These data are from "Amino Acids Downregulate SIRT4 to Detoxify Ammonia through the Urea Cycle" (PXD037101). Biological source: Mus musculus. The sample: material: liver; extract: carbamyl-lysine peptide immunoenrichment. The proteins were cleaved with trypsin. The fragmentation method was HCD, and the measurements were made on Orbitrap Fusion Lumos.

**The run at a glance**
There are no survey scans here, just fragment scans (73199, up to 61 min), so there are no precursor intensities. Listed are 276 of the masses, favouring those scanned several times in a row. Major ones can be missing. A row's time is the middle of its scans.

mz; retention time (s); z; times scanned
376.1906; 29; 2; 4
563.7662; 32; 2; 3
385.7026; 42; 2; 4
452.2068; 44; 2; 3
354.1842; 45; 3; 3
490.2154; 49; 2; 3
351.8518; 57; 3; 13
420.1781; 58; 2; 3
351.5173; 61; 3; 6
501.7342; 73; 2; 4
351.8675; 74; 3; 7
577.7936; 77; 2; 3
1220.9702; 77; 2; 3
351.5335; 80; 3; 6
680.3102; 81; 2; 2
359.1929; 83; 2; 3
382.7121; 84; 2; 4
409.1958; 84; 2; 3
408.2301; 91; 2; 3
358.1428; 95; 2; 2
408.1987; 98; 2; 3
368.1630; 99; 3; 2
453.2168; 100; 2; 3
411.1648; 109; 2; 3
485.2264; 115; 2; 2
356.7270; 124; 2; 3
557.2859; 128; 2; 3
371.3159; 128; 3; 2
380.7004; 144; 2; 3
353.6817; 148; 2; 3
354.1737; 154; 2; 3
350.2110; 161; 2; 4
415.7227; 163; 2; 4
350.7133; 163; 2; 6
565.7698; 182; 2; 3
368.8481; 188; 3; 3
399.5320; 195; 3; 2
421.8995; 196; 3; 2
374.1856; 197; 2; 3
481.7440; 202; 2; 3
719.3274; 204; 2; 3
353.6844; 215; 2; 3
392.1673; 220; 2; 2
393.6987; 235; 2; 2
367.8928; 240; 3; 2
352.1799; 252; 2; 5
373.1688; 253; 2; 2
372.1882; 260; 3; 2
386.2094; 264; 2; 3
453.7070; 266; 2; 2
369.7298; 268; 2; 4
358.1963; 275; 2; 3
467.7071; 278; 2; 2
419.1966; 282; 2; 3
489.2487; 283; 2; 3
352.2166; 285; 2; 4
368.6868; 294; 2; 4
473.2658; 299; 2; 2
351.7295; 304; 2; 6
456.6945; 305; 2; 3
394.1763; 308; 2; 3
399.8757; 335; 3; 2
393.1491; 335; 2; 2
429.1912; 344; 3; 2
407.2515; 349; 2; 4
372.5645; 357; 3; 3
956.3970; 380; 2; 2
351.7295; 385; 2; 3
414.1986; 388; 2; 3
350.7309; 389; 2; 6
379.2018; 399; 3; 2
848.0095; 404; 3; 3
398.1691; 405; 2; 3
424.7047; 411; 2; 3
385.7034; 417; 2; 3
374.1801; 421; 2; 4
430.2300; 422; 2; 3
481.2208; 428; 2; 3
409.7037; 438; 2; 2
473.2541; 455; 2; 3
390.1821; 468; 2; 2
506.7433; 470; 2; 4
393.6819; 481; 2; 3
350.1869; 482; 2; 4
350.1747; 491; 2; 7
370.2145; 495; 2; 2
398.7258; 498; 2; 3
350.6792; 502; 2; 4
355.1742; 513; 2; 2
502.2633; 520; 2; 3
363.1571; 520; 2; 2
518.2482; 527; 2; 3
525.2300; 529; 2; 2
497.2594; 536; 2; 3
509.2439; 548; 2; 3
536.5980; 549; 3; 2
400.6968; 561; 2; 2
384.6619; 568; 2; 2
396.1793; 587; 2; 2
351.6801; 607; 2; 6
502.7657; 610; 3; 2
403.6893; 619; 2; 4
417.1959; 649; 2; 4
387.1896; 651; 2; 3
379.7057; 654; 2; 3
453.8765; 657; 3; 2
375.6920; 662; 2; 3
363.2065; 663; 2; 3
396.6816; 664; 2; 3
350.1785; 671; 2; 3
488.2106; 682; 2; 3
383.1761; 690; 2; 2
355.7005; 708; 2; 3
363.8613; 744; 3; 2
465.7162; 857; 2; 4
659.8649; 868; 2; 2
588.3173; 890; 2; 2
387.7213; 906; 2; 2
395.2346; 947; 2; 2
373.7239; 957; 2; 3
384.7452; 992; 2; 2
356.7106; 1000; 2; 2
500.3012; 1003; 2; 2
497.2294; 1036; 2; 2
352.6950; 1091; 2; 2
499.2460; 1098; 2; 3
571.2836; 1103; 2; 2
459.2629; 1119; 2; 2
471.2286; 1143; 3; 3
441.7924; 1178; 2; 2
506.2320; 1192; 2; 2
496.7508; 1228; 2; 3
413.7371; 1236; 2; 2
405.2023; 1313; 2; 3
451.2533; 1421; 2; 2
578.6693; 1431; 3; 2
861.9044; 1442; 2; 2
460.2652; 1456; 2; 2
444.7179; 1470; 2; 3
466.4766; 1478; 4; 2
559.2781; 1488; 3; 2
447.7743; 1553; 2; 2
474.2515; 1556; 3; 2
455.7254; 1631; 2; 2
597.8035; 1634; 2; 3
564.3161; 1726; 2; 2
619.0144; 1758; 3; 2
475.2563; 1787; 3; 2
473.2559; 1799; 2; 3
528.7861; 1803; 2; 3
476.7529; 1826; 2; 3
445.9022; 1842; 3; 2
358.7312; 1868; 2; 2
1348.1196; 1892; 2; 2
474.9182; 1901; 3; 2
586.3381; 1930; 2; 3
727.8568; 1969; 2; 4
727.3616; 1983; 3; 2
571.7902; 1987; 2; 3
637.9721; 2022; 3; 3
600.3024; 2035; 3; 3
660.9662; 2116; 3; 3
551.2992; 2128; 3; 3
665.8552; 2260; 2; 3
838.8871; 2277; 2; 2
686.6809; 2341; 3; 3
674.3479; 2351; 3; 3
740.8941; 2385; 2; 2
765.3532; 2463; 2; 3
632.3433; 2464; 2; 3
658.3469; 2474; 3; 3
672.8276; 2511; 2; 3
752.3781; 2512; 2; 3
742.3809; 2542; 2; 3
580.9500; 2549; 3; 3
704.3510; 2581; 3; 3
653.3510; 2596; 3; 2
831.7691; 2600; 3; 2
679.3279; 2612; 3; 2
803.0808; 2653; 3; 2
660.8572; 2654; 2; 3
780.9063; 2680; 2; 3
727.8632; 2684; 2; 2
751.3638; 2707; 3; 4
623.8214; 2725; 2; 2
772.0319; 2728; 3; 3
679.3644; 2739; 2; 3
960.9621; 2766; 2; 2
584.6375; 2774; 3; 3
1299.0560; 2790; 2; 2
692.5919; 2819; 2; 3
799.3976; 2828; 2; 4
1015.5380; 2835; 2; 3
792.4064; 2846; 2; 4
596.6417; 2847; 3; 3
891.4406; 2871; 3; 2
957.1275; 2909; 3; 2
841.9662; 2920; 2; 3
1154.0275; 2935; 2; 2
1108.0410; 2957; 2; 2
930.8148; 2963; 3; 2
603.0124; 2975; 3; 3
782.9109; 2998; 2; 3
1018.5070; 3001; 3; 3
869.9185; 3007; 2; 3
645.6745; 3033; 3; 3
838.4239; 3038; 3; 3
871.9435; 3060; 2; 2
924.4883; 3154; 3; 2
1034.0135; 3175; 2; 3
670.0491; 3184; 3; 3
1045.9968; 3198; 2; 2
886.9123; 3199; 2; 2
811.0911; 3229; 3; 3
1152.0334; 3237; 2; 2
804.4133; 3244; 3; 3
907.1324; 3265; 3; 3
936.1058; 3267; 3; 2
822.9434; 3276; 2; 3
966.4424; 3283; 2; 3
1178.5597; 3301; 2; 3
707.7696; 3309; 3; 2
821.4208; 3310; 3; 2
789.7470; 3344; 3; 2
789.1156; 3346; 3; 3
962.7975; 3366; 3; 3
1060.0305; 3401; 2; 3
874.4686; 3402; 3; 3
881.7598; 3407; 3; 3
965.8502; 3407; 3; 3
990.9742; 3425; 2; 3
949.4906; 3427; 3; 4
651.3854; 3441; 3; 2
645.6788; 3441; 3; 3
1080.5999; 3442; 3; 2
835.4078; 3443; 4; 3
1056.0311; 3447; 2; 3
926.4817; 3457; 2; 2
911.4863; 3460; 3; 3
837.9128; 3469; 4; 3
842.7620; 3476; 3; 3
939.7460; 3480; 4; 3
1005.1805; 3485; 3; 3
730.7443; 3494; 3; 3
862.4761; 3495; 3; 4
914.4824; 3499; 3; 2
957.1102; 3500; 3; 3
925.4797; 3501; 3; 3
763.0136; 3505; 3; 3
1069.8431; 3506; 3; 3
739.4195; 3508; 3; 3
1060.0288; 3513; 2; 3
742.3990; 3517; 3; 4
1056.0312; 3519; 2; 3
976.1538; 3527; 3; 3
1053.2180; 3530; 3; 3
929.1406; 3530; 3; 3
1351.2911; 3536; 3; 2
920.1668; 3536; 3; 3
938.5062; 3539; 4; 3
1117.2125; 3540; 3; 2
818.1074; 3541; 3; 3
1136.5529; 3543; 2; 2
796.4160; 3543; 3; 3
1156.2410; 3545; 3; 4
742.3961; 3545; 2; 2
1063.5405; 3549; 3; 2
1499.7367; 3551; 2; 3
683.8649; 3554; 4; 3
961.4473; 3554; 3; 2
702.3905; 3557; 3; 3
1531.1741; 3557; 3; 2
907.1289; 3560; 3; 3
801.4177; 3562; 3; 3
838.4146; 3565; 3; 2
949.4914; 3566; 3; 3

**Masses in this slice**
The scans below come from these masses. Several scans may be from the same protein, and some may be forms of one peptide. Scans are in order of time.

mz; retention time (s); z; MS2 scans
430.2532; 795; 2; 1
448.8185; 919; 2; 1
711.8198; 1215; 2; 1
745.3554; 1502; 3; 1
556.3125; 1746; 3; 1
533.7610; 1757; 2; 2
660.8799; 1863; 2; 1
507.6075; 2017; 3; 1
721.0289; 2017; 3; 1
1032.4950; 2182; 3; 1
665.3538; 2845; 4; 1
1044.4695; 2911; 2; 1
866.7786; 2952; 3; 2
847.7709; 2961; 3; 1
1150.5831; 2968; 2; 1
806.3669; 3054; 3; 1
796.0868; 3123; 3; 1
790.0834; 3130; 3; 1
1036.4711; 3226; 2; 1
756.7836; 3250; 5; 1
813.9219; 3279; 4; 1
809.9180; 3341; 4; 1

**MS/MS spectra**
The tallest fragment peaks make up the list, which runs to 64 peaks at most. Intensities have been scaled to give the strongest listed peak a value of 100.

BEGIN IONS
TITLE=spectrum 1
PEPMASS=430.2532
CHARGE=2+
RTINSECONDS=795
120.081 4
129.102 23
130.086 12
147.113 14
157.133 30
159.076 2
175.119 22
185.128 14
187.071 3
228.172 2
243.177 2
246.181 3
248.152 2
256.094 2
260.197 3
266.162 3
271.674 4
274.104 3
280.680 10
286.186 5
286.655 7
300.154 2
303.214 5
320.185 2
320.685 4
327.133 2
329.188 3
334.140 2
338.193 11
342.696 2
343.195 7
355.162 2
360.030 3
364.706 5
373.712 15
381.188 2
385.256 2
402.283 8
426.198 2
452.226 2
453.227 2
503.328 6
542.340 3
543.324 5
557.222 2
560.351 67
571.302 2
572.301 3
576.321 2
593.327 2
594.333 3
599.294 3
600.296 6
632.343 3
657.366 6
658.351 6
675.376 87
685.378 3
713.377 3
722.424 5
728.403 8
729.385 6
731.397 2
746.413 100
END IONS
Assignment: IADGTVKR
Certainty: secure, 99%
Protein: Estradiol 17 beta-dehydrogenase 5 (Akr1c6, P70694)
What each peak is:
m/z 175.119: y(1)
m/z 303.214: y(2)
m/z 402.283: y(3)
m/z 503.328: y(4)
m/z 560.351: y(5)
m/z 280.680: y(5)²⁺
m/z 675.376: y(6)
m/z 338.193: y(6)²⁺
m/z 746.413: y(7)
m/z 373.712: y(7)²⁺
m/z 185.128: b(2)
m/z 300.154: b(3)
m/z 685.378: b(7)
m/z 343.195: b(7)²⁺
m/z 286.186: y(2)-NH3
m/z 385.256: y(3)-NH3
m/z 542.340: y(5)-H2O
m/z 543.324: y(5)-NH3
m/z 271.674: y(5)-H2O²⁺
m/z 657.366: y(6)-H2O
m/z 658.351: y(6)-NH3
m/z 329.188: y(6)-H2O²⁺
m/z 728.403: y(7)-H2O
m/z 729.385: y(7)-NH3
m/z 364.706: y(7)-H2O²⁺
m/z 157.133: a(2)
m/z 159.076: int GT
m/z 187.071: int AD
m/z 228.172: int VK
m/z 256.094: int DGT-H2O
m/z 274.104: int DGT

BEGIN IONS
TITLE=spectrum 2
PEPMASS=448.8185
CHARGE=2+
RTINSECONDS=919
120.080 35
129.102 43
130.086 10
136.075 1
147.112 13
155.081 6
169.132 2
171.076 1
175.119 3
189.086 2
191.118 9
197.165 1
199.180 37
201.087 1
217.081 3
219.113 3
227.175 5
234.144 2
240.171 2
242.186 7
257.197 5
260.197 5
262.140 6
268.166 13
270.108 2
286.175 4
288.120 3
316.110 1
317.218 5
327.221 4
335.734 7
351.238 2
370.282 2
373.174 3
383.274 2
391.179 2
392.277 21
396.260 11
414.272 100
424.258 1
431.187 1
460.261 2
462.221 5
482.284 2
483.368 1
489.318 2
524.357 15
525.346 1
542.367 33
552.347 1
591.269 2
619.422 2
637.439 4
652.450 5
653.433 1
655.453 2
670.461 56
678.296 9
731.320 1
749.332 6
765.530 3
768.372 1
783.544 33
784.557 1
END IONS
Assignment: ILKKPGLK
Certainty: secure, 99%
Protein: Estradiol 17 beta-dehydrogenase 5 (Akr1c6, P70694)
What each peak is:
m/z 147.112: y(1)
m/z 260.197: y(2)
m/z 317.218: y(3)
m/z 414.272: y(4)
m/z 542.367: y(5)
m/z 670.461: y(6)
m/z 335.734: y(6)²⁺
m/z 783.544: y(7)
m/z 392.277: y(7)²⁺
m/z 227.175: b(2)
m/z 483.368: b(4)
m/z 242.186: b(4)²⁺
m/z 637.439: b(6)
m/z 129.102: y(1)-H2O
m/z 130.086: y(1)-NH3
m/z 396.260: y(4)-H2O
m/z 653.433: y(6)-NH3
m/z 327.221: y(6)-NH3²⁺
m/z 199.180: a(2)
m/z 155.081: int PG
m/z 257.197: int KK
m/z 268.166: int PGL
m/z 370.282: int LKK

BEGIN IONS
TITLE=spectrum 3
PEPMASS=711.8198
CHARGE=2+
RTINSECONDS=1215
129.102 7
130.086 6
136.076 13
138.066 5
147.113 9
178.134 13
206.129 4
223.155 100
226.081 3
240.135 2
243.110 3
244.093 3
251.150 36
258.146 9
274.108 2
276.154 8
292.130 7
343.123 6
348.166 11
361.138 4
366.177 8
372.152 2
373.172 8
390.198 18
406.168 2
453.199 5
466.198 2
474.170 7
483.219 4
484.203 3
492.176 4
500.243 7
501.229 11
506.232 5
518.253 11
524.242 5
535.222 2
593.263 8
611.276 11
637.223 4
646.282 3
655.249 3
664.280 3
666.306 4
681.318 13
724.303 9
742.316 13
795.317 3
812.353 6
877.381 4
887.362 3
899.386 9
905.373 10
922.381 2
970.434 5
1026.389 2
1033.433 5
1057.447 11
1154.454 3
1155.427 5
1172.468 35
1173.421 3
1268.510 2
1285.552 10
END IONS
Assignment: HIDSASMYQNEK
Certainty: secure, 99%
Protein: Estradiol 17 beta-dehydrogenase 5 (Akr1c6, P70694)
What each peak is:
m/z 147.113: y(1)
m/z 276.154: y(2)
m/z 390.198: y(3)
m/z 518.253: y(4)
m/z 681.318: y(5)
m/z 812.353: y(6)
m/z 899.386: y(7)
m/z 970.434: y(8)
m/z 1057.447: y(9)
m/z 1172.468: y(10)
m/z 1285.552: y(11)
m/z 251.150: b(2)
m/z 366.177: b(3)
m/z 524.242: b(5)
m/z 611.276: b(6)
m/z 742.316: b(7)
m/z 905.373: b(8)
m/z 453.199: b(8)²⁺
m/z 1033.433: b(9)
m/z 129.102: y(1)-H2O
m/z 130.086: y(1)-NH3
m/z 258.146: y(2)-H2O
m/z 373.172: y(3)-NH3
m/z 500.243: y(4)-H2O
m/z 501.229: y(4)-NH3
m/z 348.166: b(3)-H2O
m/z 506.232: b(5)-H2O
m/z 593.263: b(6)-H2O
m/z 724.303: b(7)-H2O
m/z 887.362: b(8)-H2O
m/z 223.155: a(2)
m/z 877.381: a(8)
m/z 226.081: int NE-H2O
m/z 243.110: int QN
m/z 244.093: int NE
m/z 292.130: int YQ
m/z 372.152: int QNE
m/z 406.168: int YQN
m/z 136.076: immonium Y

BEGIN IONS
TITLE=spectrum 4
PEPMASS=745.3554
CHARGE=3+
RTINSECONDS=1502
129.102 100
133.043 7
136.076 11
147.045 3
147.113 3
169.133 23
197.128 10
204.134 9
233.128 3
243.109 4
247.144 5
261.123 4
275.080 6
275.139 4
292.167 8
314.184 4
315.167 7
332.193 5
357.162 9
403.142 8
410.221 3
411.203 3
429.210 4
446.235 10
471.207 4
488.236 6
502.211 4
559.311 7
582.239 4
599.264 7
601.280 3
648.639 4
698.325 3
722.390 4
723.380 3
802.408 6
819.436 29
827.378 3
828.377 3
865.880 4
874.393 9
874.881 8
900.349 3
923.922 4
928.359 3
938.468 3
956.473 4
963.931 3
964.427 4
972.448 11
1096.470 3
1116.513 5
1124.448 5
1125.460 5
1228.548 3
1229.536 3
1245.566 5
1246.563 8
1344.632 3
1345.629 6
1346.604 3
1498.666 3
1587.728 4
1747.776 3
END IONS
Assignment: YKPVC(cam)NQVEC(cam)HPYLNQGK
Certainty: secure, 99%
Protein: Estradiol 17 beta-dehydrogenase 5 (Akr1c6, P70694)
What each peak is:
m/z 147.113: y(1)
m/z 204.134: y(2)
m/z 332.193: y(3)
m/z 446.235: y(4)
m/z 819.436: y(7)
m/z 410.221: y(7)²⁺
m/z 1245.566: y(10)
m/z 1344.632: y(11)
m/z 292.167: b(2)
m/z 129.102: y(1)-H2O
m/z 314.184: y(3)-H2O
m/z 315.167: y(3)-NH3
m/z 429.210: y(4)-NH3
m/z 802.408: y(7)-NH3
m/z 1228.548: y(10)-NH3
m/z 275.139: b(2)-NH3
m/z 357.162: int PVC(cam)
m/z 403.142: int C(cam)NQ
m/z 502.211: int VC(cam)NQ
m/z 599.264: int PVC(cam)NQ
m/z 698.325: int PVC(cam)NQV
m/z 133.043: immonium C(cam)
m/z 136.076: immonium Y
m/z 1246.563: y(10) 13C

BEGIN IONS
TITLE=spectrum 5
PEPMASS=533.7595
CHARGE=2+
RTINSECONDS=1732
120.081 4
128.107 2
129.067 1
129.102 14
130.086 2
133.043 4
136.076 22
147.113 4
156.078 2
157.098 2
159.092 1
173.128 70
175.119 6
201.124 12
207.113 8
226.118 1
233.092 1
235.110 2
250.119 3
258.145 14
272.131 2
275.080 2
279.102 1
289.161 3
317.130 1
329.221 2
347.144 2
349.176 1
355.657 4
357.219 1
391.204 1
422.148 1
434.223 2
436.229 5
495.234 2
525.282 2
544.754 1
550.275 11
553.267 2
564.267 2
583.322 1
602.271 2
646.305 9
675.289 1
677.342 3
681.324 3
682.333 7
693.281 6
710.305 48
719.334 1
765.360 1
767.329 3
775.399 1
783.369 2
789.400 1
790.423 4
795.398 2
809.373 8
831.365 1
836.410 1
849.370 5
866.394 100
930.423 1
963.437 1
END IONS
Assignment: SIGVC(cam)NFNR
Certainty: secure, 99%
Protein: a variant or close relative of Estradiol 17 beta-dehydrogenase 5 (Akr1c6, P70694)
What each peak is:
m/z 175.119: y(1)
m/z 289.161: y(2)
m/z 436.229: y(3)
m/z 550.275: y(4)
m/z 710.305: y(5)
m/z 355.657: y(5)²⁺
m/z 809.373: y(6)
m/z 866.394: y(7)
m/z 201.124: b(2)
m/z 258.145: b(3)
m/z 693.281: y(5)-NH3
m/z 347.144: y(5)-NH3²⁺
m/z 849.370: y(7)-NH3
m/z 173.128: a(2)
m/z 129.102: int GV-CO
m/z 157.098: int GV
m/z 275.080: int C(cam)N
m/z 317.130: int GVC(cam)
m/z 422.148: int C(cam)NF
m/z 120.081: immonium F
m/z 133.043: immonium C(cam)

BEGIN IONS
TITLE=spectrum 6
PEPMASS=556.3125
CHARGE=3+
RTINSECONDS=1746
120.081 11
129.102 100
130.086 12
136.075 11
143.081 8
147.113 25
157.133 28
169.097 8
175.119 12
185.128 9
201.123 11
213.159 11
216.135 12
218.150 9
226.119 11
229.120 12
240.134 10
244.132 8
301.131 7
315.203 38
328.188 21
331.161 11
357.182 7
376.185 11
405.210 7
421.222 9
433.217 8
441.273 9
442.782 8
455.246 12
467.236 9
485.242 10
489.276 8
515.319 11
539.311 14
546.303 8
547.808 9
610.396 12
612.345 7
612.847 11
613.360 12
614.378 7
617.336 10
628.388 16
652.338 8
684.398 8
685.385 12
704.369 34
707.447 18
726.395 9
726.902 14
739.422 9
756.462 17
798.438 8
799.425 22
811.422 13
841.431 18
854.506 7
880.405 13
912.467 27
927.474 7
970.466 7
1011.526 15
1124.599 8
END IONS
Assignment: SKDIVLVAHSALGSNR
Certainty: secure, 99%
Protein: a variant or close relative of Estradiol 17 beta-dehydrogenase 5 (Akr1c6, P70694)
What each peak is:
m/z 175.119: y(1)
m/z 433.217: y(4)
m/z 546.303: y(5)
m/z 617.336: y(6)
m/z 704.369: y(7)
m/z 841.431: y(8)
m/z 421.222: y(8)²⁺
m/z 912.467: y(9)
m/z 1011.526: y(10)
m/z 1124.599: y(11)
m/z 612.345: y(12)²⁺
m/z 726.395: y(14)²⁺
m/z 216.135: b(2)
m/z 331.161: b(3)
m/z 328.188: int DIV
m/z 441.273: int DIVL
m/z 612.847: y(12)²⁺ 13C
m/z 726.902: y(14)²⁺ 13C

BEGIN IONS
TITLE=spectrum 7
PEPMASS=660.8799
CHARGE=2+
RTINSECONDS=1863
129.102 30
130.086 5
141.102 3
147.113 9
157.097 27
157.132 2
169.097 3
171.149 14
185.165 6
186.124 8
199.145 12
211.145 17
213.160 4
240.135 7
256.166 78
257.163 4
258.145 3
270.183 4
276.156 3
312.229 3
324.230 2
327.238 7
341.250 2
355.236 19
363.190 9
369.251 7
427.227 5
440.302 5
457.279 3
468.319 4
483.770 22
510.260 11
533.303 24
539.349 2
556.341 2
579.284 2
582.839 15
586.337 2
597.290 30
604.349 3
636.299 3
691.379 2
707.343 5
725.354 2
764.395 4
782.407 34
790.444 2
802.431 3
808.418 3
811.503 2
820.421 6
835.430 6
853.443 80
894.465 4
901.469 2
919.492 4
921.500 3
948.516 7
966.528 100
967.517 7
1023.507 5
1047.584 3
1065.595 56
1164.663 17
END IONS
Assignment: GVVVLAK(cam)SFSEK
Certainty: probable, 90%
Protein: Estradiol 17 beta-dehydrogenase 5 (Akr1c6, P70694)
What each peak is:
m/z 147.113: y(1)
m/z 276.156: y(2)
m/z 363.190: y(3)
m/z 510.260: y(4)
m/z 597.290: y(5)
m/z 782.407: y(6)
m/z 853.443: y(7)
m/z 427.227: y(7)²⁺
m/z 966.528: y(8)
m/z 483.770: y(8)²⁺
m/z 1065.595: y(9)
m/z 533.303: y(9)²⁺
m/z 1164.663: y(10)
m/z 582.839: y(10)²⁺
m/z 157.097: b(2)
m/z 256.166: b(3)
m/z 355.236: b(4)
m/z 468.319: b(5)
m/z 539.349: b(6)
m/z 811.503: b(8)
m/z 130.086: y(1)-NH3
m/z 258.145: y(2)-H2O
m/z 579.284: y(5)-H2O
m/z 764.395: y(6)-H2O
m/z 835.430: y(7)-H2O
m/z 948.516: y(8)-H2O
m/z 1047.584: y(9)-H2O
m/z 129.102: a(2)
m/z 327.238: a(4)
m/z 171.149: int VV-CO
m/z 185.165: int VL-CO
m/z 199.145: int VV
m/z 213.160: int VL
m/z 257.163: int AK(cam)
m/z 312.229: int VVL
m/z 457.279: int LAK(cam)S

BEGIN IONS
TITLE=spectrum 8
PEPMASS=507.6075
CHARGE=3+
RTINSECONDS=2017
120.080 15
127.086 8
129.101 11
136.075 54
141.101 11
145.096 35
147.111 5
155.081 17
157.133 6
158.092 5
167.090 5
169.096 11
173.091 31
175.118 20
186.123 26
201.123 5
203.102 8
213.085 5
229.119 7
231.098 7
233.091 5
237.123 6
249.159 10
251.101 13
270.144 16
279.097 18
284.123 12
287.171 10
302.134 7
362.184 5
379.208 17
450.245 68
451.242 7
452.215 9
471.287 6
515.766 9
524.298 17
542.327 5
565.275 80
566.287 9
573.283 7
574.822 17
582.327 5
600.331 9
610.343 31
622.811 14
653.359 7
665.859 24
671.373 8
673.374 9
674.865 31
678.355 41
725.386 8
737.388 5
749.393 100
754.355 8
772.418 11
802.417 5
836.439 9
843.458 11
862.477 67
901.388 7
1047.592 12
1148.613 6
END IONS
Assignment: ATEATK(cam)IAIDAGFR
Certainty: probable, 90%
Protein: Estradiol 17 beta-dehydrogenase 5 (Akr1c6, P70694)
What each peak is:
m/z 175.118: y(1)
m/z 379.208: y(3)
m/z 450.245: y(4)
m/z 565.275: y(5)
m/z 678.355: y(6)
m/z 749.393: y(7)
m/z 862.477: y(8)
m/z 1047.592: y(9)
m/z 524.298: y(9)²⁺
m/z 574.822: y(10)²⁺
m/z 610.343: y(11)²⁺
m/z 674.865: y(12)²⁺
m/z 725.386: y(13)²⁺
m/z 173.091: b(2)
m/z 302.134: b(3)
m/z 772.418: b(7)
m/z 843.458: b(8)
m/z 158.092: y(1)-NH3
m/z 362.184: y(3)-NH3
m/z 665.859: y(12)-H2O²⁺
m/z 155.081: b(2)-H2O
m/z 284.123: b(3)-H2O
m/z 145.096: a(2)
m/z 201.123: int ID-CO
m/z 203.102: int TE-CO
m/z 213.085: int TE-H2O
m/z 229.119: int ID
m/z 231.098: int TE
m/z 287.171: int TK(cam)
m/z 120.080: immonium F

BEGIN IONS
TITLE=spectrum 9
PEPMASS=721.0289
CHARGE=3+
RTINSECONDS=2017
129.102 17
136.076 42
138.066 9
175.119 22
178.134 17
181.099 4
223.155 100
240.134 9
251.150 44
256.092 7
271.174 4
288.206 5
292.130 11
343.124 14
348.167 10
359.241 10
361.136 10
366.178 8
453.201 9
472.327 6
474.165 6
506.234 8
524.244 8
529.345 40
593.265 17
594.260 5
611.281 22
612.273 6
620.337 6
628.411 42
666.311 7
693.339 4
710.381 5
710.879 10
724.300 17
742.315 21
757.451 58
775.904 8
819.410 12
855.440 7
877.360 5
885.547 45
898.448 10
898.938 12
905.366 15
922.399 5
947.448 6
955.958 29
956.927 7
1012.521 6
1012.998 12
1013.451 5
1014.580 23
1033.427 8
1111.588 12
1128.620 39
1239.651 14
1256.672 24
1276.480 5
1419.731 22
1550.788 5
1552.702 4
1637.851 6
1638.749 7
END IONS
Against scan 3, this peptide measures about 738.44 Da heavier. The peaks in common include scan 3's b(2), b(3), b(5), b(6), b(7), b(8) and b(9). Moved by the same mass: scan 3's y(1) to 885.547 (y(8) here), y(2) to 1014.580 (y(9) here), y(3) to 1128.620 (y(10) here), y(4) to 1256.672 (y(11) here), y(5) to 1419.731 (y(12) here).
Assignment: HIDSASMYQNEKEVGLAIR
Certainty: secure, 99%
Protein: Estradiol 17 beta-dehydrogenase 5 (Akr1c6, P70694)
What each peak is:
m/z 175.119: y(1)
m/z 288.206: y(2)
m/z 359.241: y(3)
m/z 472.327: y(4)
m/z 529.345: y(5)
m/z 628.411: y(6)
m/z 757.451: y(7)
m/z 885.547: y(8)
m/z 1014.580: y(9)
m/z 1128.620: y(10)
m/z 1256.672: y(11)
m/z 1419.731: y(12)
m/z 710.381: y(12)²⁺
m/z 1550.788: y(13)
m/z 775.904: y(13)²⁺
m/z 1637.851: y(14)
m/z 819.410: y(14)²⁺
m/z 898.448: y(16)²⁺
m/z 955.958: y(17)²⁺
m/z 1012.521: y(18)²⁺
m/z 251.150: b(2)
m/z 366.178: b(3)
m/z 453.201: b(4)
m/z 524.244: b(5)
m/z 611.281: b(6)
m/z 742.315: b(7)
m/z 905.366: b(8)
m/z 1033.427: b(9)
m/z 271.174: y(2)-NH3
m/z 1239.651: y(11)-NH3
m/z 620.337: y(11)-NH3²⁺
m/z 947.448: y(17)-NH3²⁺
m/z 348.167: b(3)-H2O
m/z 506.234: b(5)-H2O
m/z 593.265: b(6)-H2O
m/z 724.300: b(7)-H2O
m/z 223.155: a(2)
m/z 292.130: int YQ
m/z 361.136: int DSAS
m/z 136.076: immonium Y

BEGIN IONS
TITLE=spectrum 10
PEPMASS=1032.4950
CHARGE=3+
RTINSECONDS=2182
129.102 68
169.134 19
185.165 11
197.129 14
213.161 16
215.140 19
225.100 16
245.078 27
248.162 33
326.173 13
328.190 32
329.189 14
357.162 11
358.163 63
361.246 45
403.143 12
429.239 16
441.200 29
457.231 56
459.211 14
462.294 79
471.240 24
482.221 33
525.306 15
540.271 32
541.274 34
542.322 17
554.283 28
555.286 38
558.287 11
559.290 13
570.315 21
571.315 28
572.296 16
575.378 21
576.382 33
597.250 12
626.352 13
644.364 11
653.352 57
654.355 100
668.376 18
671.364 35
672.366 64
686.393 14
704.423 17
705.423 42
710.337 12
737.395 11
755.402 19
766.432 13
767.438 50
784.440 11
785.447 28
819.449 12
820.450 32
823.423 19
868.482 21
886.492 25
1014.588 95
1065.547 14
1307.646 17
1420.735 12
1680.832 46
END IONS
Assignment: YKPVC(cam)NQVEC(cam)HPYLNQGK(cam)LLDFC(cam)R
Certainty: uncertain, 40%
Competing matches: none of these [uncertain, 60%]
Protein: Estradiol 17 beta-dehydrogenase 5 (Akr1c6, P70694), if the peptide is right
What each peak is:
m/z 482.221: y(3)
m/z 597.250: y(4)
m/z 710.337: y(5)
m/z 823.423: y(6)
m/z 1065.547: y(8)
m/z 1307.646: y(10)
m/z 1420.735: y(11)
m/z 1680.832: y(13)

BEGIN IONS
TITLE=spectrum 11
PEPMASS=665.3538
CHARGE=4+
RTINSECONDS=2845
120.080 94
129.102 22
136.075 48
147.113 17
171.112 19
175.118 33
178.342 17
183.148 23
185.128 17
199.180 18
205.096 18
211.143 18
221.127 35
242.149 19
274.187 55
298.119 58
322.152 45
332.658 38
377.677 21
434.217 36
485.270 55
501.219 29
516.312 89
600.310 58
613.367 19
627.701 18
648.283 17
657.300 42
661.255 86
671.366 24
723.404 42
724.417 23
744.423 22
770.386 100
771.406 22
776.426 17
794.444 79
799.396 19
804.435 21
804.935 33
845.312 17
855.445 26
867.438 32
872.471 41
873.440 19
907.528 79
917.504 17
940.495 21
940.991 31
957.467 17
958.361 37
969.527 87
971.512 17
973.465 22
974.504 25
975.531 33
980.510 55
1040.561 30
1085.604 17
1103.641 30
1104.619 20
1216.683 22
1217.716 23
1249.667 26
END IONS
Assignment: LSDGHFIPILGFGTYAPQEVPK(cam)SK
Certainty: uncertain, 40%
Competing matches: none of these [uncertain, 60%]
Protein: Estradiol 17 beta-dehydrogenase 5 (Akr1c6, P70694), if the peptide is right
What each peak is:
m/z 147.113: y(1)
m/z 516.312: y(4)
m/z 744.423: y(6)
m/z 872.471: y(7)
m/z 969.527: y(8)
m/z 485.270: y(8)²⁺
m/z 1040.561: y(9)
m/z 657.300: b(6)
m/z 770.386: b(7)
m/z 867.438: b(8)
m/z 434.217: b(8)²⁺
m/z 980.510: b(9)
m/z 129.102: y(1)-H2O
m/z 855.445: y(7)-NH3
m/z 120.080: immonium F
m/z 136.075: immonium Y

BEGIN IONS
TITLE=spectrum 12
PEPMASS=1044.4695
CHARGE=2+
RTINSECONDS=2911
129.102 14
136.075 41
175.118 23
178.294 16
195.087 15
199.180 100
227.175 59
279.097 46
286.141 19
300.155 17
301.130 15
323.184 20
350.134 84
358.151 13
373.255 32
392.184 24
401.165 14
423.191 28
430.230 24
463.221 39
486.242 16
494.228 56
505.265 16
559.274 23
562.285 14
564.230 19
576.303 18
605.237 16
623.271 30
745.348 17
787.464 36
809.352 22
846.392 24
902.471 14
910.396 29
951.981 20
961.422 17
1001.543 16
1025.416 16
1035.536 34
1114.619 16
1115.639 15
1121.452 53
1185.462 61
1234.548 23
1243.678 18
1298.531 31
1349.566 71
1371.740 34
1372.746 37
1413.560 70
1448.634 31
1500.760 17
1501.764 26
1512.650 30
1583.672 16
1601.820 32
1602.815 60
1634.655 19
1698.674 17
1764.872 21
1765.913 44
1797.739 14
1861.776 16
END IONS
Assignment: LIYDAVDIC(cam)DTWEAM(ox)EK
Certainty: secure, 99%
Protein: Estradiol 17 beta-dehydrogenase 5 (Akr1c6, P70694)
What each peak is:
m/z 423.191: y(3)
m/z 494.228: y(4)
m/z 623.271: y(5)
m/z 809.352: y(6)
m/z 910.396: y(7)
m/z 1025.416: y(8)
m/z 1185.462: y(9)
m/z 1298.531: y(10)
m/z 1413.560: y(11)
m/z 1512.650: y(12)
m/z 1583.672: y(13)
m/z 1698.674: y(14)
m/z 1861.776: y(15)
m/z 227.175: b(2)
m/z 505.265: b(4)
m/z 576.303: b(5)
m/z 129.102: y(1)-H2O
m/z 430.230: y(4)-CH4SO
m/z 559.274: y(5)-CH4SO
m/z 745.348: y(6)-CH4SO
m/z 961.422: y(8)-CH4SO
m/z 1121.452: y(9)-CH4SO
m/z 1234.548: y(10)-CH4SO
m/z 1349.566: y(11)-CH4SO
m/z 1448.634: y(12)-CH4SO
m/z 199.180: a(2)
m/z 286.141: int DAV
m/z 350.134: int YDA
m/z 392.184: int IYD
m/z 401.165: int DAVD
m/z 463.221: int IYDA
m/z 136.075: immonium Y

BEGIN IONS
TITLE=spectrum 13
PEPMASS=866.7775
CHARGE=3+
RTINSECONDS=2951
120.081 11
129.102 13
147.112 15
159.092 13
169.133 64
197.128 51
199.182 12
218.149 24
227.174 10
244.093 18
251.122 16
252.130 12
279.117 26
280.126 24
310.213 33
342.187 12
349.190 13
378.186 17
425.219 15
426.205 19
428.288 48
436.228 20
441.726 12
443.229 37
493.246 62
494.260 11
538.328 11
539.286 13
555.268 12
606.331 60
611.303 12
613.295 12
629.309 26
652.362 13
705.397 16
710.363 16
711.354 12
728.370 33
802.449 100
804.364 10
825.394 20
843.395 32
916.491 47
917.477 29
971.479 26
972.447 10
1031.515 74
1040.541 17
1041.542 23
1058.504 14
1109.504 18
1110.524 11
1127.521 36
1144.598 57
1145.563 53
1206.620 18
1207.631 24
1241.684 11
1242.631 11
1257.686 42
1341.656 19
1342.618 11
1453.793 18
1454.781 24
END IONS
Assignment: EK(cam)QWVDQSSPVLLDNPVLGSMAK
Certainty: probable, 85%
Competing matches: none of these [outside chance, 15%]
Protein: Estradiol 17 beta-dehydrogenase 5 (Akr1c6, P70694)
What each peak is:
m/z 147.112: y(1)
m/z 218.149: y(2)
m/z 349.190: y(3)
m/z 436.228: y(4)
m/z 493.246: y(5)
m/z 606.331: y(6)
m/z 705.397: y(7)
m/z 802.449: y(8)
m/z 916.491: y(9)
m/z 1031.515: y(10)
m/z 1144.598: y(11)
m/z 1257.686: y(12)
m/z 1453.793: y(14)
m/z 443.229: b(3)
m/z 629.309: b(4)
m/z 728.370: b(5)
m/z 843.395: b(6)
m/z 1058.504: b(8)
m/z 1341.656: b(11)
m/z 129.102: y(1)-H2O
m/z 425.219: b(3)-H2O
m/z 426.205: b(3)-NH3
m/z 611.303: b(4)-H2O
m/z 710.363: b(5)-H2O
m/z 711.354: b(5)-NH3
m/z 825.394: b(6)-H2O
m/z 1127.521: b(9)-H2O
m/z 169.133: int PV-CO
m/z 197.128: int PV
m/z 199.182: int LL-CO
m/z 227.174: int LL
m/z 244.093: int DQ
m/z 310.213: int PVL
m/z 652.362: int PVLLDN
m/z 159.092: immonium W

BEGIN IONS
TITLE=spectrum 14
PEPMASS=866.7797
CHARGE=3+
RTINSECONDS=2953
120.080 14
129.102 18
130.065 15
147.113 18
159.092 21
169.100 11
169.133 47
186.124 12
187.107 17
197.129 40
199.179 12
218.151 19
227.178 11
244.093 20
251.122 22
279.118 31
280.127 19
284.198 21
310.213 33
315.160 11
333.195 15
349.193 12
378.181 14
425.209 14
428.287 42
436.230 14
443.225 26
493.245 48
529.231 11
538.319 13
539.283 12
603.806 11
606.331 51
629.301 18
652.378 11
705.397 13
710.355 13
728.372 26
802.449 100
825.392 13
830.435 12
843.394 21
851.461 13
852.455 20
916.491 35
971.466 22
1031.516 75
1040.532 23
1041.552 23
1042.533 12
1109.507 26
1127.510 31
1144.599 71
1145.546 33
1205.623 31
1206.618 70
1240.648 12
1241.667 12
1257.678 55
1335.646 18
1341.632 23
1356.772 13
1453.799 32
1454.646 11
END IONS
Same precursor as scan 13 and at about the same time. Shared peaks include that scan's y(6), y(7), y(8), y(9), y(10), y(11), y(12) and y(14).
Assignment: EK(cam)QWVDQSSPVLLDNPVLGSMAK
Certainty: probable, 85%
Competing matches: none of these [outside chance, 15%]
Protein: Estradiol 17 beta-dehydrogenase 5 (Akr1c6, P70694)
What each peak is:
m/z 147.113: y(1)
m/z 218.151: y(2)
m/z 349.193: y(3)
m/z 436.230: y(4)
m/z 493.245: y(5)
m/z 606.331: y(6)
m/z 705.397: y(7)
m/z 802.449: y(8)
m/z 916.491: y(9)
m/z 1031.516: y(10)
m/z 1144.599: y(11)
m/z 1257.678: y(12)
m/z 1356.772: y(13)
m/z 1453.799: y(14)
m/z 315.160: b(2)
m/z 443.225: b(3)
m/z 629.301: b(4)
m/z 728.372: b(5)
m/z 843.394: b(6)
m/z 971.466: b(7)
m/z 1341.632: b(11)
m/z 129.102: y(1)-H2O
m/z 1240.648: y(12)-NH3
m/z 425.209: b(3)-H2O
m/z 710.355: b(5)-H2O
m/z 825.392: b(6)-H2O
m/z 1127.510: b(9)-H2O
m/z 169.133: int PV-CO
m/z 197.129: int PV
m/z 244.093: int DQ
m/z 310.213: int PVL
m/z 538.319: int PVLLD
m/z 159.092: immonium W

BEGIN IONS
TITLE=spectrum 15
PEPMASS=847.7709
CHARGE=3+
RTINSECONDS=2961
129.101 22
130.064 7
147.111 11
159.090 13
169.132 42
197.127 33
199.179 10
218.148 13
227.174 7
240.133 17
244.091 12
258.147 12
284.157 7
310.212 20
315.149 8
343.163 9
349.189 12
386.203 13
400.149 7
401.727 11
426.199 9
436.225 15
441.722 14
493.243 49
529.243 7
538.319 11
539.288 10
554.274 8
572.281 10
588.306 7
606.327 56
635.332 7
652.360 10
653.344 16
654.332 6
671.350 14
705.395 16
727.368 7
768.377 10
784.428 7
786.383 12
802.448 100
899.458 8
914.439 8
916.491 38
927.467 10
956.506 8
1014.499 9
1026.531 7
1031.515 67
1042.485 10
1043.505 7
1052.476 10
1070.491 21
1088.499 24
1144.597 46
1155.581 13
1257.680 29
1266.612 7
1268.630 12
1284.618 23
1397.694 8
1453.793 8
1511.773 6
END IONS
Against scan 13, this peptide measures about 57.02 Da lighter. Recurring here: scan 13's y(6), y(7), y(8), y(9), y(10), y(11), y(12) and y(14). Moved by the same mass: scan 13's b(3) to 386.203, b(4) to 572.281, b(5) to 671.350, b(6) to 786.383, b(11) to 1284.618.
Assignment: EKQWVDQSSPVLLDNPVLGSMAK
Certainty: secure, 99%
Protein: Estradiol 17 beta-dehydrogenase 5 (Akr1c6, P70694)
What each peak is:
m/z 147.111: y(1)
m/z 218.148: y(2)
m/z 349.189: y(3)
m/z 436.225: y(4)
m/z 493.243: y(5)
m/z 606.327: y(6)
m/z 705.395: y(7)
m/z 802.448: y(8)
m/z 401.727: y(8)²⁺
m/z 916.491: y(9)
m/z 1031.515: y(10)
m/z 1144.597: y(11)
m/z 1257.680: y(12)
m/z 1453.793: y(14)
m/z 258.147: b(2)
m/z 386.203: b(3)
m/z 572.281: b(4)
m/z 671.350: b(5)
m/z 786.383: b(6)
m/z 914.439: b(7)
m/z 1088.499: b(9)
m/z 1284.618: b(11)
m/z 1397.694: b(12)
m/z 129.101: y(1)-H2O
m/z 784.428: y(8)-H2O
m/z 899.458: y(9)-NH3
m/z 1014.499: y(10)-NH3
m/z 927.467: y(18)-NH3²⁺
m/z 240.133: b(2)-H2O
m/z 554.274: b(4)-H2O
m/z 653.344: b(5)-H2O
m/z 1070.491: b(9)-H2O
m/z 1266.612: b(11)-H2O
m/z 169.132: int PV-CO
m/z 197.127: int PV
m/z 199.179: int LL-CO
m/z 227.174: int LL
m/z 244.091: int DQ
m/z 310.212: int PVL
m/z 343.163: int VDQ
m/z 426.199: int DNPV
m/z 529.243: int QWVD
m/z 538.319: int PVLLD
m/z 159.090: immonium W

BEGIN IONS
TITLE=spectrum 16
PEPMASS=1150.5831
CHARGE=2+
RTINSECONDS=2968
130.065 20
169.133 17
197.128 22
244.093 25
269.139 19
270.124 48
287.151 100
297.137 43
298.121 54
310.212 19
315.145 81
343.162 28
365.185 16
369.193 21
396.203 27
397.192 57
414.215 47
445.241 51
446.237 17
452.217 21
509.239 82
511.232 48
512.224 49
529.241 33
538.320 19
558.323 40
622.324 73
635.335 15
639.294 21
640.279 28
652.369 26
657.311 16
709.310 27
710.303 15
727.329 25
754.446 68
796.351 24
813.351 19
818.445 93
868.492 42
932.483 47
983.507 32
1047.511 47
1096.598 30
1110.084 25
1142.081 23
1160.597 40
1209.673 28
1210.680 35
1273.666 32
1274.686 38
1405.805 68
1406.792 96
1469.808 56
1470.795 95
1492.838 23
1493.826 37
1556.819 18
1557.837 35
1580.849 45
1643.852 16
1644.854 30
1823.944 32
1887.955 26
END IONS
Assignment: QWVDQSSPVLLDNPVLGSM(ox)AK
Certainty: secure, 99%
Protein: Estradiol 17 beta-dehydrogenase 5 (Akr1c6, P70694)
What each peak is:
m/z 365.185: y(3)
m/z 452.217: y(4)
m/z 509.239: y(5)
m/z 622.324: y(6)
m/z 818.445: y(8)
m/z 932.483: y(9)
m/z 1047.511: y(10)
m/z 1160.597: y(11)
m/z 1273.666: y(12)
m/z 1469.808: y(14)
m/z 1556.819: y(15)
m/z 1643.852: y(16)
m/z 315.145: b(2)
m/z 414.215: b(3)
m/z 529.241: b(4)
m/z 445.241: y(5)-CH4SO
m/z 558.323: y(6)-CH4SO
m/z 754.446: y(8)-CH4SO
m/z 868.492: y(9)-CH4SO
m/z 1096.598: y(11)-CH4SO
m/z 1405.805: y(14)-CH4SO
m/z 1492.838: y(15)-CH4SO
m/z 297.137: b(2)-H2O
m/z 298.121: b(2)-NH3
m/z 396.203: b(3)-H2O
m/z 397.192: b(3)-NH3
m/z 511.232: b(4)-H2O
m/z 639.294: b(5)-H2O
m/z 640.279: b(5)-NH3
m/z 813.351: b(7)-H2O
m/z 287.151: a(2)
m/z 1142.081: prec-NH3²⁺
m/z 169.133: int PV-CO
m/z 197.128: int PV
m/z 244.093: int DQ
m/z 310.212: int PVL
m/z 343.162: int VDQ
m/z 538.320: int PVLLD
m/z 652.369: int PVLLDN
m/z 1644.854: y(16) 13C

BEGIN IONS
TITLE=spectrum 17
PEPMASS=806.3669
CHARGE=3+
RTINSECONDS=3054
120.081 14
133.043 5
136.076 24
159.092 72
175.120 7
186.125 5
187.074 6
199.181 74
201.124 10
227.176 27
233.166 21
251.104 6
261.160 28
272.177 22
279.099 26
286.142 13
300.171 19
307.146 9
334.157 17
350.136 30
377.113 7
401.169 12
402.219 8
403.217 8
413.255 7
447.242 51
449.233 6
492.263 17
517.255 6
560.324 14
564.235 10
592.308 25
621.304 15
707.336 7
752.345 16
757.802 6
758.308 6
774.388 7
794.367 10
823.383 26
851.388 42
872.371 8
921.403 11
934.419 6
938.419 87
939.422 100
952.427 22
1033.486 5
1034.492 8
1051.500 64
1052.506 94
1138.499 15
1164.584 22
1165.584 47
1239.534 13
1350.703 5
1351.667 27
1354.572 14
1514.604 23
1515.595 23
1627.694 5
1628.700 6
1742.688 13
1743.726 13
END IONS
Relative to scan 12, the neutral mass is about 329.15 Da heavier. The peaks in common include scan 12's b(2). Moved by the same mass: scan 12's y(3) to 752.345 (y(5) here), y(4) to 823.383 (y(6) here), y(5) to 952.427 (y(7) here), y(6) to 1138.499 (y(8) here), y(7) to 1239.534 (y(9) here).
Assignment: LIYDAVDIC(cam)DTWEAMEK(cam)C(cam)K
Certainty: probable, 90%
Protein: Estradiol 17 beta-dehydrogenase 5 (Akr1c6, P70694)
What each peak is:
m/z 307.146: y(2)
m/z 492.263: y(3)
m/z 621.304: y(4)
m/z 752.345: y(5)
m/z 823.383: y(6)
m/z 952.427: y(7)
m/z 1138.499: y(8)
m/z 1239.534: y(9)
m/z 1354.572: y(10)
m/z 1514.604: y(11)
m/z 757.802: y(11)²⁺
m/z 1627.694: y(12)
m/z 1742.688: y(13)
m/z 921.403: y(14)²⁺
m/z 227.176: b(2)
m/z 934.419: y(7)-H2O
m/z 199.181: a(2)
m/z 286.142: int DAV
m/z 350.136: int YDA
m/z 377.113: int C(cam)DT
m/z 401.169: int DAVD
m/z 133.043: immonium C(cam)
m/z 136.076: immonium Y
m/z 159.092: immonium W
m/z 758.308: y(11)²⁺ 13C
m/z 1515.595: y(11) 13C
m/z 1628.700: y(12) 13C

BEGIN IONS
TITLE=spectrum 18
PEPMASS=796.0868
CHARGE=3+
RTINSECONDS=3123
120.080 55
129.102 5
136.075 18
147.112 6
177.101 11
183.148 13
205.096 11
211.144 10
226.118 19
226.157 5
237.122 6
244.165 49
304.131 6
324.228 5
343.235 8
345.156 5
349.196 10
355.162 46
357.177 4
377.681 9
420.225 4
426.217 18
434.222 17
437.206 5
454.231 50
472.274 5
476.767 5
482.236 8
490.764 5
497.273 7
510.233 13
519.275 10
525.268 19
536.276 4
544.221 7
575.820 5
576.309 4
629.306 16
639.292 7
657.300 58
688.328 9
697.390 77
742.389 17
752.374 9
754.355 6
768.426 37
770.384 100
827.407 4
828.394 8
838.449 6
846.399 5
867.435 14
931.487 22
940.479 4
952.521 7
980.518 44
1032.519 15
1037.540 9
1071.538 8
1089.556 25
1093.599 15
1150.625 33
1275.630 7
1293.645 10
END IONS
Assignment: LSDGHFIPILGFGTYAPQEVPK
Certainty: secure, 99%
Protein: Estradiol 17 beta-dehydrogenase 5 (Akr1c6, P70694)
What each peak is:
m/z 147.112: y(1)
m/z 244.165: y(2)
m/z 343.235: y(3)
m/z 472.274: y(4)
m/z 697.390: y(6)
m/z 349.196: y(6)²⁺
m/z 768.426: y(7)
m/z 931.487: y(8)
m/z 1032.519: y(9)
m/z 1089.556: y(10)
m/z 1293.645: y(12)
m/z 510.233: b(5)
m/z 657.300: b(6)
m/z 770.384: b(7)
m/z 867.435: b(8)
m/z 434.222: b(8)²⁺
m/z 980.518: b(9)
m/z 490.764: b(9)²⁺
m/z 1093.599: b(10)
m/z 1150.625: b(11)
m/z 575.820: b(11)²⁺
m/z 129.102: y(1)-H2O
m/z 1071.538: y(10)-H2O
m/z 536.276: y(10)-H2O²⁺
m/z 1275.630: y(12)-H2O
m/z 355.162: b(4)-H2O
m/z 639.292: b(6)-H2O
m/z 752.374: b(7)-H2O
m/z 482.236: a(5)
m/z 629.306: a(6)
m/z 742.389: a(7)
m/z 952.521: a(9)
m/z 177.101: int GF-CO
m/z 183.148: int IP-CO
m/z 205.096: int GF
m/z 211.144: int IP
m/z 226.118: int PQ
m/z 324.228: int IPI
m/z 357.177: int QEV
m/z 454.231: int PQEV
m/z 120.080: immonium F
m/z 136.075: immonium Y

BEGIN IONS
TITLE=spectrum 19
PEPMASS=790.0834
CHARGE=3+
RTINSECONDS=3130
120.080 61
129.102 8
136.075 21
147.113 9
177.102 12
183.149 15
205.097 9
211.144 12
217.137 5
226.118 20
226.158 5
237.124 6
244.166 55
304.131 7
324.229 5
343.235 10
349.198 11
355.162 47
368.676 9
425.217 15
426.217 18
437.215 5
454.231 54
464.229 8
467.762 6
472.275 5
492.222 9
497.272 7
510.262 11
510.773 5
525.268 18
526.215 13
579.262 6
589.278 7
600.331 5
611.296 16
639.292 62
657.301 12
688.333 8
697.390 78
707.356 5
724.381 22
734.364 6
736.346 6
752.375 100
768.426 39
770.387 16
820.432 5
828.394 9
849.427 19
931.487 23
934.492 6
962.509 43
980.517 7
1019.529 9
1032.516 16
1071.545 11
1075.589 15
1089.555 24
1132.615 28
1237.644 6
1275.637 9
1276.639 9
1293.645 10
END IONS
Assignment: no reliable match

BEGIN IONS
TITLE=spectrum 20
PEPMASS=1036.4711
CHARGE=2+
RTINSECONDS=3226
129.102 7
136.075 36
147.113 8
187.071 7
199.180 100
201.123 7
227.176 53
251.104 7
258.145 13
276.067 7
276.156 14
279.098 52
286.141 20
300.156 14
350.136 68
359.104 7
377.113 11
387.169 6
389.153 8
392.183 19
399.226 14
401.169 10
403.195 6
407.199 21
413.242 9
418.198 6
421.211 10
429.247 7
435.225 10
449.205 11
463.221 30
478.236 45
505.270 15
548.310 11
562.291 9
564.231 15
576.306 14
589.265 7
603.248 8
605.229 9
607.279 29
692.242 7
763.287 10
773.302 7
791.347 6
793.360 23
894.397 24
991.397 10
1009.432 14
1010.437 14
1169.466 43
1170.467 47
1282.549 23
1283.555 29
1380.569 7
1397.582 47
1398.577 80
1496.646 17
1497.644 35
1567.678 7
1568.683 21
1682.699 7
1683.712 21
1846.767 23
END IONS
Relative to scan 12, this peptide measures about 16.00 Da lighter. Recurring here: scan 12's b(2), b(4) and b(5). Moved by the same mass: that scan's y(3) to 407.199, y(4) to 478.236, y(5) to 607.279, y(6) to 793.360, y(7) to 894.397.
Assignment: LIYDAVDIC(cam)DTWEAMEK
Certainty: secure, 99%
Protein: Estradiol 17 beta-dehydrogenase 5 (Akr1c6, P70694)
What each peak is:
m/z 147.113: y(1)
m/z 276.156: y(2)
m/z 407.199: y(3)
m/z 478.236: y(4)
m/z 607.279: y(5)
m/z 793.360: y(6)
m/z 894.397: y(7)
m/z 1009.432: y(8)
m/z 1169.466: y(9)
m/z 1282.549: y(10)
m/z 1397.582: y(11)
m/z 1496.646: y(12)
m/z 1567.678: y(13)
m/z 1682.699: y(14)
m/z 227.176: b(2)
m/z 505.270: b(4)
m/z 576.306: b(5)
m/z 129.102: y(1)-H2O
m/z 258.145: y(2)-H2O
m/z 589.265: y(5)-H2O
m/z 1380.569: y(11)-NH3
m/z 199.180: a(2)
m/z 548.310: a(5)
m/z 187.071: int DA
m/z 251.104: int YD-CO
m/z 276.067: int C(cam)D
m/z 279.098: int YD
m/z 286.141: int DAV
m/z 350.136: int YDA
m/z 359.104: int C(cam)DT-H2O
m/z 377.113: int C(cam)DT
m/z 387.169: int WEA
m/z 389.153: int DIC(cam)
m/z 392.183: int IYD
m/z 399.226: int AVDI
m/z 401.169: int DAVD
m/z 449.205: int YDAV
m/z 463.221: int IYDA
m/z 136.075: immonium Y
m/z 1010.437: y(8) 13C
m/z 1170.467: y(9) 13C
m/z 1283.555: y(10) 13C

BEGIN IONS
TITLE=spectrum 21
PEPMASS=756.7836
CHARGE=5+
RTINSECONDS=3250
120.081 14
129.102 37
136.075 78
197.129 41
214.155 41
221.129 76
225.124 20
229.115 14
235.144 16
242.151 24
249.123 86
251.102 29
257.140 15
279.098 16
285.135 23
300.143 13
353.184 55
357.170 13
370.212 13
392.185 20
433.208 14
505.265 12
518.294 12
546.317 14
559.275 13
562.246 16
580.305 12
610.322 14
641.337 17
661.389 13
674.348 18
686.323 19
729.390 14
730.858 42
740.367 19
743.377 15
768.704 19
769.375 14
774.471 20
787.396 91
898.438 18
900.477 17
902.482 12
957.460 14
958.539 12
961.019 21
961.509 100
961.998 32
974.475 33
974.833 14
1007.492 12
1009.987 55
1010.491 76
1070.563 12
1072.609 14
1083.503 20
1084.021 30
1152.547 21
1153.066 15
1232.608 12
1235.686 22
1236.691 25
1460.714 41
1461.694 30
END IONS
Assignment: QLQLDYVDLYLIHFPMAMKPGENYLPKDENGK
Certainty: probable, 90%
Protein: Estradiol 17 beta-dehydrogenase 5 (Akr1c6, P70694)
What each peak is:
m/z 562.246: y(5)
m/z 787.396: y(7)
m/z 900.477: y(8)
m/z 1460.714: y(13)
m/z 730.858: y(13)²⁺
m/z 1009.987: y(18)²⁺
m/z 1083.503: y(19)²⁺
m/z 242.151: b(2)
m/z 370.212: b(3)
m/z 129.102: y(1)-H2O
m/z 769.375: y(7)-H2O
m/z 225.124: b(2)-NH3
m/z 353.184: b(3)-NH3
m/z 580.305: b(5)-H2O
m/z 743.377: b(6)-H2O
m/z 957.460: b(8)-H2O
m/z 1070.563: b(9)-H2O
m/z 214.155: a(2)
m/z 392.185: int LDY
m/z 505.265: int DLYL
m/z 559.275: int PMAMK
m/z 120.081: immonium F
m/z 136.075: immonium Y
m/z 1010.491: y(18)²⁺ 13C

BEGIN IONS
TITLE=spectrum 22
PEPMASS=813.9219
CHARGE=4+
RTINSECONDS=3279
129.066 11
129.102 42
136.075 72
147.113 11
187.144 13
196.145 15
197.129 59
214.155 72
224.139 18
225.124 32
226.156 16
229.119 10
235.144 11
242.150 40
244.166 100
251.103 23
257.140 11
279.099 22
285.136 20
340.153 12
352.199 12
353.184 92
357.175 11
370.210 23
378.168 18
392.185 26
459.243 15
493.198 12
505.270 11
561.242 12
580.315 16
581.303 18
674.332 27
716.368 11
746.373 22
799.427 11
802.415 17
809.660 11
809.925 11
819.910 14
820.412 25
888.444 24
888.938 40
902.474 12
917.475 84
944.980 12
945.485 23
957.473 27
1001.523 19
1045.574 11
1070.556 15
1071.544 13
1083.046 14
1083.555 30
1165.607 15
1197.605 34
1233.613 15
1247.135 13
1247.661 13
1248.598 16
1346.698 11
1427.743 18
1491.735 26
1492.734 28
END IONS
Relative to scan 21, the neutral mass is about 527.22 Da lighter. The peaks in common include scan 21's b(2) and b(3). Shifted by that mass, divided by the ion's charge: scan 21's y(18)²⁺ to 746.373 (y(13)²⁺ here), y(19)²⁺ to 819.910 (y(14)²⁺ here).
Assignment: QLQLDYVDLYLIHFPM(ox)AMKPGENYLPK
Certainty: favoured, 70%
Competing matches: QLQLDYVDLYLIHFPMAM(ox)KPGENYLPK [outside chance, 20%]
Same sequence; the site is what is uncertain.
Protein: Estradiol 17 beta-dehydrogenase 5 (Akr1c6, P70694)
What each peak is under the best match:
m/z 147.113: y(1)
m/z 244.166: y(2)
m/z 820.412: y(7)
m/z 917.475: y(8)
m/z 459.243: y(8)²⁺
m/z 1045.574: y(9)
m/z 1247.661: y(11)
m/z 1491.735: y(13)
m/z 746.373: y(13)²⁺
m/z 819.910: y(14)²⁺
m/z 888.444: y(15)²⁺
m/z 944.980: y(16)²⁺
m/z 1001.523: y(17)²⁺
m/z 1083.046: y(18)²⁺
m/z 242.150: b(2)
m/z 370.210: b(3)
m/z 129.102: y(1)-H2O
m/z 226.156: y(2)-H2O
m/z 802.415: y(7)-H2O
m/z 1427.743: y(13)-CH4SO
m/z 224.139: b(2)-H2O
m/z 225.124: b(2)-NH3
m/z 352.199: b(3)-H2O
m/z 353.184: b(3)-NH3
m/z 580.315: b(5)-H2O
m/z 581.303: b(5)-NH3
m/z 957.473: b(8)-H2O
m/z 1070.556: b(9)-H2O
m/z 1071.544: b(9)-NH3
m/z 1233.613: b(10)-H2O
m/z 1346.698: b(11)-H2O
m/z 799.427: b(13)-NH3²⁺
m/z 214.155: a(2)
m/z 809.660: prec-NH3⁴⁺
m/z 229.119: int LD
m/z 251.103: int DY-CO
m/z 257.140: int HF-CO
m/z 279.099: int DY
m/z 285.136: int HF
m/z 378.168: int DYV
m/z 392.185: int LDY
m/z 493.198: int DYVD
m/z 505.270: int DLYL
m/z 136.075: immonium Y
m/z 888.938: y(15)²⁺ 13C
m/z 945.485: y(16)²⁺ 13C
m/z 1083.555: y(18)²⁺ 13C
m/z 1492.734: y(13) 13C

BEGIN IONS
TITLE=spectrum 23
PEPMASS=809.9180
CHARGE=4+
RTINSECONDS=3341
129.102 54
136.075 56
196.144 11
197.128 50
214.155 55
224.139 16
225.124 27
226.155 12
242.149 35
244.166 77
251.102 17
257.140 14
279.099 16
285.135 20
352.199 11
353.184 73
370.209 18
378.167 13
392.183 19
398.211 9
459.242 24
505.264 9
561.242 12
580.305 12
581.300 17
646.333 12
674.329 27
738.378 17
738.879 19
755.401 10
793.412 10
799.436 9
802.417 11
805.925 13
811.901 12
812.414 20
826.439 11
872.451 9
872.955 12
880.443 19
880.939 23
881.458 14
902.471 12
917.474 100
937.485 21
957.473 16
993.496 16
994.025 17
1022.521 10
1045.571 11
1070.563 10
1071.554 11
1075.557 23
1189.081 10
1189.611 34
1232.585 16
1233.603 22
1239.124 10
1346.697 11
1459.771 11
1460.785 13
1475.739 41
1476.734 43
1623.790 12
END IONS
Compared with scan 21, this peptide measures about 543.24 Da lighter. The peaks in common include that scan's b(2) and b(3). Shifted by that mass, divided by the ion's charge: that scan's y(13) to 917.474 (y(8) here), y(13)²⁺ to 459.242 (y(8)²⁺ here), y(18)²⁺ to 738.378 (y(13)²⁺ here), y(19)²⁺ to 811.901 (y(14)²⁺ here).
Assignment: QLQLDYVDLYLIHFPMAMKPGENYLPK
Certainty: probable, 90%
Protein: Estradiol 17 beta-dehydrogenase 5 (Akr1c6, P70694)
What each peak is:
m/z 244.166: y(2)
m/z 917.474: y(8)
m/z 459.242: y(8)²⁺
m/z 1045.571: y(9)
m/z 1475.739: y(13)
m/z 738.378: y(13)²⁺
m/z 811.901: y(14)²⁺
m/z 880.443: y(15)²⁺
m/z 242.149: b(2)
m/z 370.209: b(3)
m/z 881.458: b(14)²⁺
m/z 129.102: y(1)-H2O
m/z 226.155: y(2)-H2O
m/z 802.417: y(7)-H2O
m/z 224.139: b(2)-H2O
m/z 225.124: b(2)-NH3
m/z 352.199: b(3)-H2O
m/z 353.184: b(3)-NH3
m/z 580.305: b(5)-H2O
m/z 581.300: b(5)-NH3
m/z 957.473: b(8)-H2O
m/z 1070.563: b(9)-H2O
m/z 1071.554: b(9)-NH3
m/z 1233.603: b(10)-H2O
m/z 1346.697: b(11)-H2O
m/z 1459.771: b(12)-H2O
m/z 1460.785: b(12)-NH3
m/z 872.451: b(14)-H2O²⁺
m/z 872.955: b(14)-NH3²⁺
m/z 1022.521: b(17)-NH3²⁺
m/z 214.155: a(2)
m/z 251.102: int DY-CO
m/z 257.140: int HF-CO
m/z 279.099: int DY
m/z 285.135: int HF
m/z 378.167: int DYV
m/z 392.183: int LDY
m/z 505.264: int DLYL
m/z 136.075: immonium Y
m/z 738.879: y(13)²⁺ 13C
m/z 880.939: y(15)²⁺ 13C
m/z 1476.734: y(13) 13C

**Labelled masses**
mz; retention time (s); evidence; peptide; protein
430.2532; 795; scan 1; IADGTVKR; Akr1c6
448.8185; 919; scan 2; ILKKPGLK; Akr1c6
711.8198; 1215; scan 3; HIDSASMYQNEK; Akr1c6
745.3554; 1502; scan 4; YKPVC(cam)NQVEC(cam)HPYLNQGK; Akr1c6
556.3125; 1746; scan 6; SKDIVLVAHSALGSNR; a variant or close relative of Akr1c6
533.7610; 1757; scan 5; SIGVC(cam)NFNR; a variant or close relative of Akr1c6
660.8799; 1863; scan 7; GVVVLAK(cam)SFSEK; Akr1c6
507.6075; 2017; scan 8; ATEATK(cam)IAIDAGFR; Akr1c6
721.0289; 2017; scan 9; HIDSASMYQNEKEVGLAIR; Akr1c6
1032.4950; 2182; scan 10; YKPVC(cam)NQVEC(cam)HPYLNQGK(cam)LLDFC(cam)R (only a guess); Akr1c6, if the peptide is right
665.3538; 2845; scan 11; LSDGHFIPILGFGTYAPQEVPK(cam)SK (only a guess); Akr1c6, if the peptide is right
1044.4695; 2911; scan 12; LIYDAVDIC(cam)DTWEAM(ox)EK; Akr1c6
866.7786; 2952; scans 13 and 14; EK(cam)QWVDQSSPVLLDNPVLGSMAK; Akr1c6
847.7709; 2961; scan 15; EKQWVDQSSPVLLDNPVLGSMAK; Akr1c6
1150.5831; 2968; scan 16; QWVDQSSPVLLDNPVLGSM(ox)AK; Akr1c6
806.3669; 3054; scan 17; LIYDAVDIC(cam)DTWEAMEK(cam)C(cam)K; Akr1c6
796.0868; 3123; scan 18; LSDGHFIPILGFGTYAPQEVPK; Akr1c6
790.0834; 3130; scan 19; no label; -
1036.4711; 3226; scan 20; LIYDAVDIC(cam)DTWEAMEK; Akr1c6
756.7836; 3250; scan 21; QLQLDYVDLYLIHFPMAMKPGENYLPKDENGK; Akr1c6
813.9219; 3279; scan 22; QLQLDYVDLYLIHFPM(ox)AMKPGENYLPK (site uncertain); Akr1c6
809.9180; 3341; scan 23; QLQLDYVDLYLIHFPMAMKPGENYLPK; Akr1c6

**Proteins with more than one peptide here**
- Scans 1, 2, 3, 4, 5, 6, 7, 8, 9, 12, 13, 14, 15, 16, 17, 18, 20, 21, 22 and 23: 16 peptides of Estradiol 17 beta-dehydrogenase 5 (Akr1c6, P70694) or of its close relatives. Scans 10 and 11 may belong here too.